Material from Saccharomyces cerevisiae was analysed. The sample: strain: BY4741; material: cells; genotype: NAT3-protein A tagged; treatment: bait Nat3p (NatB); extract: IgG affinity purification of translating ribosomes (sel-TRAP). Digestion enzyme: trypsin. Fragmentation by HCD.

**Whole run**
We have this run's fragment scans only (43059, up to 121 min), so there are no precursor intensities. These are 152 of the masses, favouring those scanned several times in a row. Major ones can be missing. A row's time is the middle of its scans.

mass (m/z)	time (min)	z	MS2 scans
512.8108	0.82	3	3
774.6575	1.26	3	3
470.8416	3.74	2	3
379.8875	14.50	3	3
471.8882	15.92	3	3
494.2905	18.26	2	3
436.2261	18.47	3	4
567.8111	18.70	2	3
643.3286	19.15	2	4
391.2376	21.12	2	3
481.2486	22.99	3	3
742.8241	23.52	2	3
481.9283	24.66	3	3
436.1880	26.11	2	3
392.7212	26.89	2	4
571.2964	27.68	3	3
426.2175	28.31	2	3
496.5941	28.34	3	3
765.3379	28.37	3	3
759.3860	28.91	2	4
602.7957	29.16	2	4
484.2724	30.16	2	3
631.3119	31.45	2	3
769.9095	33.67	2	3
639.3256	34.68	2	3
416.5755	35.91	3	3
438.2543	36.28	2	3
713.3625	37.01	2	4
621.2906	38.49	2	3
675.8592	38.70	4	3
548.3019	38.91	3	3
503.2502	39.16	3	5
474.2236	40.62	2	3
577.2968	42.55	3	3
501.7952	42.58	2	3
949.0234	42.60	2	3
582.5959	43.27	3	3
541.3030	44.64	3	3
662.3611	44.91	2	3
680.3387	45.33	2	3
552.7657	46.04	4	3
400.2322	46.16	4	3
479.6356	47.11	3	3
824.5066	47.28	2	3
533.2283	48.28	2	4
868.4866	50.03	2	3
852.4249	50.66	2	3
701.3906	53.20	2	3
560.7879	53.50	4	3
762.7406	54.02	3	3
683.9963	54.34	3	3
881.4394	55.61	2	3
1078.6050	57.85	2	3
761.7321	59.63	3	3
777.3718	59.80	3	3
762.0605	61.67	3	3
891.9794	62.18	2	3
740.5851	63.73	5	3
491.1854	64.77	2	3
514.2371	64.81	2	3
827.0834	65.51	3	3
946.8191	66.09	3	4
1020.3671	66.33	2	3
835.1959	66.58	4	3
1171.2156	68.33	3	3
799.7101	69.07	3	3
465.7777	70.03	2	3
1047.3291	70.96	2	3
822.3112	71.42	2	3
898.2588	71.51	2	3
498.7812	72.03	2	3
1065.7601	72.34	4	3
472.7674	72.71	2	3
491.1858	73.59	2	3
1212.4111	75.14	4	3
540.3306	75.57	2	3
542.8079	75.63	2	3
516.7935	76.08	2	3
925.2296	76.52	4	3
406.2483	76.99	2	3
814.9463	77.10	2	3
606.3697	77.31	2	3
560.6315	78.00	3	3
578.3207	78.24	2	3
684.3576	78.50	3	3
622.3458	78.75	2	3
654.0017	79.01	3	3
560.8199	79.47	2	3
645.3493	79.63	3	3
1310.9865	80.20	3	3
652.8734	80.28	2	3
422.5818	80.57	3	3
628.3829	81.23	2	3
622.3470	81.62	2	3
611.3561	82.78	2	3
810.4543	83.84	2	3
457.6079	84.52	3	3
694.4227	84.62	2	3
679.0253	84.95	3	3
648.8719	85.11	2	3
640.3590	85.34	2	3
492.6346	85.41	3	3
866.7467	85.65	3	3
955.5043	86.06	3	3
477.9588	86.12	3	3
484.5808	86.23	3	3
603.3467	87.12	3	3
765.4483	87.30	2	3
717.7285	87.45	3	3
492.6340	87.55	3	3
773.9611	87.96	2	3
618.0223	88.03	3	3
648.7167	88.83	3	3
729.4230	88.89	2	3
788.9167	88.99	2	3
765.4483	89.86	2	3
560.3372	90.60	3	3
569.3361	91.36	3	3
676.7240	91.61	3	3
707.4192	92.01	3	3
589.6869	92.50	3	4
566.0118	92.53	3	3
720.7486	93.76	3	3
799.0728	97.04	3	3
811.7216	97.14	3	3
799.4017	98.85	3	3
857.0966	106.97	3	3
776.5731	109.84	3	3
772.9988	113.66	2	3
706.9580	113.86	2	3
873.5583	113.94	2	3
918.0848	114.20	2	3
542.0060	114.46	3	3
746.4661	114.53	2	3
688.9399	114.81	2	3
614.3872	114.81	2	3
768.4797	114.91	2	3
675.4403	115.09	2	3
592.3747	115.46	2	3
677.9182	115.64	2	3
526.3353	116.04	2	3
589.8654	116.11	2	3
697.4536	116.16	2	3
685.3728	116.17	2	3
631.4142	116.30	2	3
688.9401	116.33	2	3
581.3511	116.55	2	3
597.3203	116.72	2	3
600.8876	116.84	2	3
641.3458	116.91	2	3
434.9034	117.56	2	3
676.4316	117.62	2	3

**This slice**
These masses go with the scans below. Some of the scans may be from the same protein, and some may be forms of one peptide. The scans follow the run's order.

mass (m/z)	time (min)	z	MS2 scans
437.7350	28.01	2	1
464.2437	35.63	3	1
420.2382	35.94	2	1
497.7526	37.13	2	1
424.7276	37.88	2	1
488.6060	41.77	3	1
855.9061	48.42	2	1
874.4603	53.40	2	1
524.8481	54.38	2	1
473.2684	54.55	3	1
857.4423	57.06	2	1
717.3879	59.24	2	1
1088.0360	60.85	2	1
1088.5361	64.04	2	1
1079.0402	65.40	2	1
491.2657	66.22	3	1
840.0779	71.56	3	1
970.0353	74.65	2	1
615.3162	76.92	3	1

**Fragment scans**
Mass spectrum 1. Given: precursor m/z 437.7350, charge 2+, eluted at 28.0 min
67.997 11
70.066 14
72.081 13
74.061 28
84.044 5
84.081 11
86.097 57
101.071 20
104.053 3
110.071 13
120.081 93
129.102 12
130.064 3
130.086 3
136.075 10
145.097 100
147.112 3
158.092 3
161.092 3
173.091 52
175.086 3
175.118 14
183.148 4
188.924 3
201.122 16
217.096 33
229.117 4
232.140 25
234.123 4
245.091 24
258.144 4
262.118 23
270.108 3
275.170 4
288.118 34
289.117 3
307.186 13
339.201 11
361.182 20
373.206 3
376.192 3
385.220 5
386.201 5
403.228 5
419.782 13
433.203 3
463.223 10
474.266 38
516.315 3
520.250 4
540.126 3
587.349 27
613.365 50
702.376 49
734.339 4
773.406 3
Putative peptide: TADILEGR
How sure: very strong
From: RNA exonuclease 4 (REX4, Q08237)
Peaks accounted for:
  74.061 a1
  84.044 imm E-H2O
  86.097 imm L/I
  145.097 a2
  158.092 y1-NH3
  173.091 b2
  175.118 y1
  201.122 internal DI-CO
  229.117 internal DI
  232.140 y2
  270.108 b3-H2O
  288.118 b3
  361.182 y3
  474.266 y4
  587.349 y5
  702.376 y6
  773.406 y7

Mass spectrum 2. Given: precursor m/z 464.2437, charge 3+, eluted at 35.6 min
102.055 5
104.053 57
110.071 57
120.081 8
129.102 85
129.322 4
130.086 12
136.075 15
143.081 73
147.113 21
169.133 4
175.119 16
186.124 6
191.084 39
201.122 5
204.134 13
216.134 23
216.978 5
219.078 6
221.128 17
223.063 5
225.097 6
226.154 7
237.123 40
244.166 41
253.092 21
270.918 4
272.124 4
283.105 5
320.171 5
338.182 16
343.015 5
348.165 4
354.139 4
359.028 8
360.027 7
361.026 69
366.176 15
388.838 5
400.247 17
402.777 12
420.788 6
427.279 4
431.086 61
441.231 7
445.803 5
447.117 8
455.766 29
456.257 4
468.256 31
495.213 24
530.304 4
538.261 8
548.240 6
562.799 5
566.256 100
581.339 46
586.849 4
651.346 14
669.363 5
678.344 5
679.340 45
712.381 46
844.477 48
Putative peptide: HDLEALMLSHPK
How sure: very strong
From: RNA exonuclease 4 (REX4, Q08237)
Peaks accounted for:
  102.055 imm E
  104.053 imm M
  110.071 imm H
  129.102 y1-H2O
  130.086 y1-NH3
  147.113 y1
  201.122 internal LS
  225.097 a2
  226.154 y2-H2O
  244.166 y2
  253.092 b2
  338.182 a3
  348.165 b3-H2O
  366.176 b3
  468.256 y4
  538.261 a5
  548.240 b5-H2O
  566.256 b5
  581.339 y5
  651.346 a6
  679.340 b6
  712.381 y6

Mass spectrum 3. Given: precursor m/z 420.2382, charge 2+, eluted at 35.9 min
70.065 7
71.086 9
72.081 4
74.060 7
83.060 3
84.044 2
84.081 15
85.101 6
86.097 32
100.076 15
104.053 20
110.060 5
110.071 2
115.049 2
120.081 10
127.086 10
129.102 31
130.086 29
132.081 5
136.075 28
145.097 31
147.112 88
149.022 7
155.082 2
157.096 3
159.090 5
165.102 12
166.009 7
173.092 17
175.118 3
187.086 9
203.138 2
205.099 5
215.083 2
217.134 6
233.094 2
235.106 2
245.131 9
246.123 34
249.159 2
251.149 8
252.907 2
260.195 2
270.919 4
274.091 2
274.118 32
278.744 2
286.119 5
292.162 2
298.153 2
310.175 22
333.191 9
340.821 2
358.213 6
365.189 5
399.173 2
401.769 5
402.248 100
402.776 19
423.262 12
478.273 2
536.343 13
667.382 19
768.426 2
Putative peptide: ATMLLYK
How sure: very strong
From: RNA exonuclease 4 (REX4, Q08237)
Peaks accounted for:
  74.060 imm T
  84.081 imm K-NH3
  86.097 imm L/I
  104.053 imm M
  129.102 y1-H2O
  130.086 y1-NH3
  136.075 imm Y
  145.097 a2
  147.112 y1
  155.082 b2-H2O
  173.092 b2
  205.099 internal TM-CO
  215.083 internal TM-H2O
  217.134 internal ML-CO
  233.094 internal TM
  245.131 internal ML
  286.119 b3-H2O
  292.162 y2-H2O
  310.175 y2
  358.213 internal MLL
  423.262 y3
  536.343 y4
  667.382 y5
  768.426 y6

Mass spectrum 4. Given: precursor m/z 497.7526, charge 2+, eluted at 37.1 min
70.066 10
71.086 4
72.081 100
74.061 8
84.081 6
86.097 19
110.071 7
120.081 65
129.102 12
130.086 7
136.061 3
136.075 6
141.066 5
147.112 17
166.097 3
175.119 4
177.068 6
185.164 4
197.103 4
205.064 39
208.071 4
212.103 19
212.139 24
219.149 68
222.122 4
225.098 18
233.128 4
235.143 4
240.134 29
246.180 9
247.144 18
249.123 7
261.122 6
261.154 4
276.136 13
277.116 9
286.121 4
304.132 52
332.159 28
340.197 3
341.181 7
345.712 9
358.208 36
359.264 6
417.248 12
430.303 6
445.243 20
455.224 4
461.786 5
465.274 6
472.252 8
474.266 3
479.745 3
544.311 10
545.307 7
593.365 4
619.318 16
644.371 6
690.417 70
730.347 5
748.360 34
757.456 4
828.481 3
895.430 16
Putative peptide: VFEFNPNK
How sure: very strong
From: RNA exonuclease 4 (REX4, Q08237)
Peaks accounted for:
  70.066 imm P
  72.081 imm V
  84.081 imm K-NH3
  120.081 imm F
  129.102 y1-H2O
  130.086 y1-NH3
  147.112 y1
  212.103 internal NP
  219.149 a2
  247.144 b2
  249.123 internal FE-CO
  261.154 y2
  277.116 internal FE
  340.197 y3-H2O
  341.181 y3-NH3
  358.208 y3
  455.224 y4-NH3
  472.252 y4
  619.318 y5
  730.347 y6-H2O
  748.360 y6
  895.430 y7

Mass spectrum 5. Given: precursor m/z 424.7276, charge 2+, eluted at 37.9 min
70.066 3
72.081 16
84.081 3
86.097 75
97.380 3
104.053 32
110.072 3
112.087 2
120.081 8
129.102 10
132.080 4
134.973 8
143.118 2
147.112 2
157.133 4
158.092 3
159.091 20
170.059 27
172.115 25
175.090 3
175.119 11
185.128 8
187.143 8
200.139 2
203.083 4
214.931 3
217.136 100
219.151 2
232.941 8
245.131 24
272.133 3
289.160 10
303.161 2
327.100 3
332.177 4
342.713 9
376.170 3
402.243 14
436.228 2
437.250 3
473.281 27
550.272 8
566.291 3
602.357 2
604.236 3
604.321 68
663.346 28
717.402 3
Putative peptide: MIMALGGR
How sure: very strong
From: Mitochondrial inner membrane m-AAA protease component YTA10 (AFG3, P39925)
Peaks accounted for:
  86.097 imm L/I
  104.053 imm M
  112.087 imm R-NH3
  157.133 internal AL-CO
  158.092 y1-NH3
  175.090 internal MA-CO
  175.119 y1
  185.128 internal AL
  203.083 internal MA
  217.136 a2
  245.131 b2
  272.133 y3-NH3
  289.160 y3
  376.170 b3
  402.243 y4
  473.281 y5
  604.321 y6
  717.402 y7

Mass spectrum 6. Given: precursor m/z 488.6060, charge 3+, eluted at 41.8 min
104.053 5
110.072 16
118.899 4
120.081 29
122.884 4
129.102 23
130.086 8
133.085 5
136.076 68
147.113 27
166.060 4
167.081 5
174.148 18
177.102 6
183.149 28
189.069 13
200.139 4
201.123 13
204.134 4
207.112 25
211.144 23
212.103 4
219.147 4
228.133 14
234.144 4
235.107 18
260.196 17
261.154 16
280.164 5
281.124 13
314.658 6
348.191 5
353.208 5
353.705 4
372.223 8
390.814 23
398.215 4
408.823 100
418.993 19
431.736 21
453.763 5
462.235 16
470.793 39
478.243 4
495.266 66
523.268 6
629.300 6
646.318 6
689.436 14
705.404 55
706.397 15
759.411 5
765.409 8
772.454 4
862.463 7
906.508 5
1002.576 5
Putative peptide: YAINPSLPLPHNK
How sure: very strong
From: U1 small nuclear ribonucleoprotein A (MUD1, P32605)
Peaks accounted for:
  110.072 imm H
  129.102 y1-H2O
  130.086 y1-NH3
  136.076 imm Y
  147.113 y1
  207.112 a2
  235.107 b2
  261.154 y2
  348.191 b3
  353.208 y6 2+
  398.215 y3
  462.235 b4
  478.243 y4-NH3
  495.266 y4
  629.300 b6-NH3
  646.318 b6
  705.404 y6
  759.411 b7
  1002.576 y9

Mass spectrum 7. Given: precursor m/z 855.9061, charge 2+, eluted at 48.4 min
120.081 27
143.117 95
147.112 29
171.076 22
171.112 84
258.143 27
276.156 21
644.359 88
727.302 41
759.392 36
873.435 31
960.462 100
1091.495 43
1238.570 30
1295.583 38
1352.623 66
Putative peptide: GISTGGFMSNDGPTLEK
How sure: very strong
From: Pre-mRNA-splicing factor SNU114 (SNU114, P36048)
Peaks accounted for:
  120.081 imm F
  143.117 a2
  147.112 y1
  171.112 b2
  258.143 b3
  276.156 y2
  644.359 y6
  759.392 y7
  873.435 y8
  960.462 y9
  1091.495 y10
  1238.570 y11
  1295.583 y12
  1352.623 y13

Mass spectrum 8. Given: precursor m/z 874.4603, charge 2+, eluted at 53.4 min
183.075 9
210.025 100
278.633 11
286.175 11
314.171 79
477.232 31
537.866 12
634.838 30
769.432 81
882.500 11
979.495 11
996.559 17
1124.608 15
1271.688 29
Putative peptide: [Acetyl]-SALYFQNLPSRPANK
How sure: strong
From: U1 small nuclear ribonucleoprotein A (MUD1, P32605)
Peaks accounted for:
  183.075 b2-H2O
  286.175 a3
  314.171 b3
  477.232 b4
  769.432 y7
  882.500 y8
  979.495 b8
  996.559 y9
  1124.608 y10
  1271.688 y11

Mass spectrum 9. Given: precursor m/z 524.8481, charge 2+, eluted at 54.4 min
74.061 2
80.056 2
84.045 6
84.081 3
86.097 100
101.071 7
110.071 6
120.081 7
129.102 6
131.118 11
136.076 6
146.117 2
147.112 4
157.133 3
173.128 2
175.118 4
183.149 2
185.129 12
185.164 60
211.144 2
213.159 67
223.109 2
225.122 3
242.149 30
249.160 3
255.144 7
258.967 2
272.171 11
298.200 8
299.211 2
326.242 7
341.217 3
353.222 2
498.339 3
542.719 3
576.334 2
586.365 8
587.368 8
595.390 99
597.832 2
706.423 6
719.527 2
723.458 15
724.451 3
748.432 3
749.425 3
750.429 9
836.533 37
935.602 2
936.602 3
Putative peptide: IVLQPLLPR
How sure: very strong
From: Pre-mRNA-splicing factor SNU114 (SNU114, P36048)
Peaks accounted for:
  84.045 imm Q-NH3
  86.097 imm L/I
  101.071 imm Q
  175.118 y1
  183.149 internal PL-CO
  185.164 a2
  211.144 internal PL
  213.159 b2
  242.149 internal LQ
  255.144 y2-NH3
  272.171 y2
  298.200 y5 2+
  326.242 b3
  341.217 internal VLQ
  498.339 y4
  595.390 y5
  706.423 y6-NH3
  836.533 y7
  935.602 y8
  936.602 y8 iso1

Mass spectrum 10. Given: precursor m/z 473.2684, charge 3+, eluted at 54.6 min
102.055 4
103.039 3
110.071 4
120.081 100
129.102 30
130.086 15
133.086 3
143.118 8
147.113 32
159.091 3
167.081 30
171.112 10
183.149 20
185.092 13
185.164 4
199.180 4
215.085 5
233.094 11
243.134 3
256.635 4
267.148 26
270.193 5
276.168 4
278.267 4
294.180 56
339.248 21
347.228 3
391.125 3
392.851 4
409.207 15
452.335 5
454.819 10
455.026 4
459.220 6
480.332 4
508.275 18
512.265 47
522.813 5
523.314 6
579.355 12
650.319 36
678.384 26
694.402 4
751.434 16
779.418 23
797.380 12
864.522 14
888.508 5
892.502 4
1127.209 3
Putative peptide: EMIRPIGLVDFK
How sure: very strong
From: Protein SAP1 (SAP1, P39955)
Peaks accounted for:
  102.055 a1
  120.081 imm F
  129.102 y1-H2O
  130.086 y1-NH3
  143.118 internal IG-CO
  147.113 y1
  171.112 internal IG
  233.094 a2
  256.635 b4-H2O 2+
  270.193 internal IR
  276.168 y2-H2O
  294.180 y2
  409.207 y3
  480.332 internal IRPI
  508.275 y4
  512.265 b4-H2O
  522.813 y9 2+
  523.314 y9 2+ iso1
  579.355 y10 2+
  678.384 y6
  779.418 b7-H2O
  892.502 b8-H2O

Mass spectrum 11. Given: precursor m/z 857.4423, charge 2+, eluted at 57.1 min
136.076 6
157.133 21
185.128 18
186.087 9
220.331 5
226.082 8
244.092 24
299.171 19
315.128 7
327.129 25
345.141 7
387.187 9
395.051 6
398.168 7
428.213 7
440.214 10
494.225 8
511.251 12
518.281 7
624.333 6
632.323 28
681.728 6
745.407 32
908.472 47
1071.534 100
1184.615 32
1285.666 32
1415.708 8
Putative peptide: IANETIYYLNLEEK selected as M+1
How sure: very strong
From: Protein SAP1 (SAP1, P39955)
Peaks accounted for:
  136.076 imm Y
  157.133 a2
  185.128 b2
  186.087 internal AN
  226.082 internal NE-H2O
  244.092 internal NE
  299.171 b3
  315.128 internal ANE
  327.129 internal NET-H2O
  345.141 internal NET
  387.187 y3-H2O
  428.213 b4
  440.214 internal IYY
  511.251 b5-H2O
  518.281 y4
  624.333 b6-H2O
  632.323 y5
  745.407 y6
  908.472 y7
  1071.534 y8
  1184.615 y9
  1285.666 y10

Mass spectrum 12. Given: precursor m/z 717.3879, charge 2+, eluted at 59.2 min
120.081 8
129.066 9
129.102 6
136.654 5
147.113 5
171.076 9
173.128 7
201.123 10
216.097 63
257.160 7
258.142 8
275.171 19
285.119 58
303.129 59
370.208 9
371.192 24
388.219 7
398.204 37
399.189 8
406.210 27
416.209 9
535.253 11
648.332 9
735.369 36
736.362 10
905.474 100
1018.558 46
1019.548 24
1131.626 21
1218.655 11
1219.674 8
Putative peptide: TNSLLGLSIEMQK
How sure: very strong
From: U1 small nuclear ribonucleoprotein A (MUD1, P32605)
Peaks accounted for:
  129.102 y1-H2O
  147.113 y1
  173.128 internal SL-CO
  201.123 internal SL
  216.097 b2
  257.160 y2-H2O
  258.142 y2-NH3
  275.171 y2
  285.119 b3-H2O
  303.129 b3
  388.219 a4
  398.204 b4-H2O
  399.189 b4-NH3
  406.210 y3
  416.209 b4
  535.253 y4
  648.332 y5
  735.369 y6
  905.474 y8
  1018.558 y9

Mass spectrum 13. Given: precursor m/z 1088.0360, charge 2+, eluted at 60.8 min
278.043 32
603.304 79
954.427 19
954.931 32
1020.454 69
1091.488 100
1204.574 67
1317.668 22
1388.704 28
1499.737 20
Putative peptide: ALSSNWQALLASESNPTSNGK
How sure: strong
From: RNA exonuclease 4 (REX4, Q08237)
Peaks accounted for:
  603.304 y6
  1020.454 y10
  1091.488 y11
  1204.574 y12
  1317.668 y13
  1388.704 y14
  1499.737 y15-NH3

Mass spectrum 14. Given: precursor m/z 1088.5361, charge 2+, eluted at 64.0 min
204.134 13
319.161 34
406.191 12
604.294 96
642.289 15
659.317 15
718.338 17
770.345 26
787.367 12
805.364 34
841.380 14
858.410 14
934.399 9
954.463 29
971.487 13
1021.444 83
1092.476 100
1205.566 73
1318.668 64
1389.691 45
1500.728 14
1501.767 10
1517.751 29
Relative to scan 13, this peptide measures about 1.00 Da heavier. Shifted by that mass: scan 13's y6 to 604.294, y10 to 1021.444, y11 to 1092.476, y12 to 1205.566, y13 to 1318.668.
Putative peptide: ALSSNWQALLASESNPTSN[Deamidated]GK
How sure: strong
From: RNA exonuclease 4 (REX4, Q08237)
Peaks accounted for:
  204.134 y2
  319.161 y3
  406.191 y4
  604.294 y6
  642.289 b6-NH3
  659.317 b6
  718.338 y7
  770.345 b7-NH3
  787.367 b7
  805.364 y8
  841.380 b8-NH3
  858.410 b8
  934.399 y9
  954.463 b9-NH3
  971.487 b9
  1021.444 y10
  1092.476 y11
  1205.566 y12
  1318.668 y13
  1389.691 y14
  1500.728 y15-NH3
  1517.751 y15

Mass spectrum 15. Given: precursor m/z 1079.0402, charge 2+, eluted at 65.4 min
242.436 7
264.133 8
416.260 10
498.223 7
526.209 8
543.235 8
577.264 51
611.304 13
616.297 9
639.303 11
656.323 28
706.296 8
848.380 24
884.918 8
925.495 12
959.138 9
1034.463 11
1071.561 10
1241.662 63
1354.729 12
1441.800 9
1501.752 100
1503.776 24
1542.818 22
Putative peptide: LGEENLPGLSISVAAEPMDSK
How sure: strong
From: Pre-mRNA-splicing factor SNU114 (SNU114, P36048)
Peaks accounted for:
  526.209 b5-NH3
  543.235 b5
  577.264 y5
  639.303 b6-NH3
  656.323 b6
  848.380 y8
  1501.752 y15

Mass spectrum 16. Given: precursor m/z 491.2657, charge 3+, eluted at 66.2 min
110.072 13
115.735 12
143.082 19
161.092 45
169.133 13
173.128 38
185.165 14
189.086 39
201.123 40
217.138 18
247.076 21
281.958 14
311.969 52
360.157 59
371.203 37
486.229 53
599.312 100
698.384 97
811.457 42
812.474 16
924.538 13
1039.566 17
Putative peptide: TSLMDLLVIDSHK
How sure: very strong
From: Pre-mRNA-splicing factor SNU114 (SNU114, P36048)
Peaks accounted for:
  110.072 imm H
  161.092 a2
  173.128 internal SL-CO
  189.086 b2
  201.123 internal SL
  247.076 internal MD
  360.157 internal LMD
  371.203 y3
  486.229 y4
  599.312 y5
  698.384 y6
  811.457 y7
  924.538 y8
  1039.566 y9

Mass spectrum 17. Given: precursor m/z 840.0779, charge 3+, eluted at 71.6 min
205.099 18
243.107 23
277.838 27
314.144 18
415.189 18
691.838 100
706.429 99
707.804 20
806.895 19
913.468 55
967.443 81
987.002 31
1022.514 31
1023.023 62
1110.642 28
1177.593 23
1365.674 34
Putative peptide: MTNQAFLTFVTQEEADRFLEK
How sure: weak
From: U1 small nuclear ribonucleoprotein A (MUD1, P32605), if the peptide is right
Peaks accounted for:
  205.099 a2
  314.144 internal NQA
  913.468 y15 2+
  987.002 y16 2+
  1022.514 y17 2+
  1023.023 y17 2+ iso1
  1365.674 y11

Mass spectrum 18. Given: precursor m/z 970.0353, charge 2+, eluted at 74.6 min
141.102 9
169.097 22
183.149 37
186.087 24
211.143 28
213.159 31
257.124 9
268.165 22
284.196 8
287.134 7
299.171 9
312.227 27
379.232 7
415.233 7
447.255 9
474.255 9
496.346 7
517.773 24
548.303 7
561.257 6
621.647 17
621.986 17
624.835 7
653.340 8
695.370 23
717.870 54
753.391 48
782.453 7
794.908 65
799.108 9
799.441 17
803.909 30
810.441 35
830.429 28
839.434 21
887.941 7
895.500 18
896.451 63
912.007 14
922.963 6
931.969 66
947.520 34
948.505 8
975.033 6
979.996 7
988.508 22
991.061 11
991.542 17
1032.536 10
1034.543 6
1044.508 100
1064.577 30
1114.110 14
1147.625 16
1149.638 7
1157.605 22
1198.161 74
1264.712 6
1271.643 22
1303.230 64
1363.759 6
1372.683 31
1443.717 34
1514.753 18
Putative peptide: VLVLAATNLPWSIDEAAR
How sure: very strong
From: Protein SAP1 (SAP1, P39955)
Peaks accounted for:
  213.159 b2
  284.196 internal VLA
  287.134 internal ATN
  312.227 b3
  496.346 b5
  561.257 y5
  1044.508 y9
  1271.643 y11
  1372.683 y12
  1443.717 y13
  1514.753 y14

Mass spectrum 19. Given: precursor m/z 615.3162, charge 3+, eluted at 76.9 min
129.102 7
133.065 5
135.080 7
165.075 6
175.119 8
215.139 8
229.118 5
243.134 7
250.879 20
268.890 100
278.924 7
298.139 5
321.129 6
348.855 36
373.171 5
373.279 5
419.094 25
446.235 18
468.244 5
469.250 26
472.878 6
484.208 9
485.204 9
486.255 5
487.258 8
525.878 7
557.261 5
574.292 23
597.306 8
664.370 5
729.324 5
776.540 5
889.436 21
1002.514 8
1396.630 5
Putative peptide: EILEDEIIDSLQGVDR
How sure: strong
From: Protein SAP1 (SAP1, P39955)
Peaks accounted for:
  175.119 y1
  215.139 a2
  243.134 b2
  446.235 y4
  557.261 y5-NH3
  574.292 y5
  729.324 b6
  889.436 y8
  1002.514 y9

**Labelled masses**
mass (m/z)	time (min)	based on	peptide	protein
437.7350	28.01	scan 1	TADILEGR	REX4
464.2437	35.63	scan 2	HDLEALMLSHPK	REX4
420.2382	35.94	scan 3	ATMLLYK	REX4
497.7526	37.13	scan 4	VFEFNPNK	REX4
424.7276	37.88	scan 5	MIMALGGR	AFG3
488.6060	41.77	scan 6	YAINPSLPLPHNK	MUD1
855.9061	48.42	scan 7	GISTGGFMSNDGPTLEK	SNU114
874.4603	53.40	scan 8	[Acetyl]-SALYFQNLPSRPANK	MUD1
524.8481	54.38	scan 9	IVLQPLLPR	SNU114
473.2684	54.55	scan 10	EMIRPIGLVDFK	SAP1
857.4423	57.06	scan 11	IANETIYYLNLEEK selected as M+1	SAP1
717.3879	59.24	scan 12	TNSLLGLSIEMQK	MUD1
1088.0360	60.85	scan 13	ALSSNWQALLASESNPTSNGK	REX4
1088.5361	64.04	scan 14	ALSSNWQALLASESNPTSN[Deamidated]GK	REX4
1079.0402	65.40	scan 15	LGEENLPGLSISVAAEPMDSK	SNU114
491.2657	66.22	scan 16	TSLMDLLVIDSHK	SNU114
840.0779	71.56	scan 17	MTNQAFLTFVTQEEADRFLEK (uncertain)	MUD1, if the peptide is right
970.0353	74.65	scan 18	VLVLAATNLPWSIDEAAR	SAP1
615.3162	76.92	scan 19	EILEDEIIDSLQGVDR	SAP1

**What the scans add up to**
- Scans 1, 2, 3, 4, 13 and 14: 5 peptides of RNA exonuclease 4 (REX4, Q08237). These scans cover residues 2-22, 82-89, 192-199, 208-219 and 268-274 of its 289 residues.
- Scans 6, 8 and 12: 3 peptides of U1 small nuclear ribonucleoprotein A (MUD1, P32605). These scans cover residues 2-16, 33-45 and 113-125 of its 298 residues. Scan 17 may belong here too.
- Scans 7, 9, 15 and 16: 4 peptides of Pre-mRNA-splicing factor SNU114 (SNU114, P36048). These scans cover residues 147-159, 605-613, 698-718 and 975-991 of its 1008 residues.
- Scans 10, 11, 18 and 19: 4 peptides of Protein SAP1 (SAP1, P39955). These scans cover residues 34-47, 570-585, 762-779 and 856-867 of its 897 residues.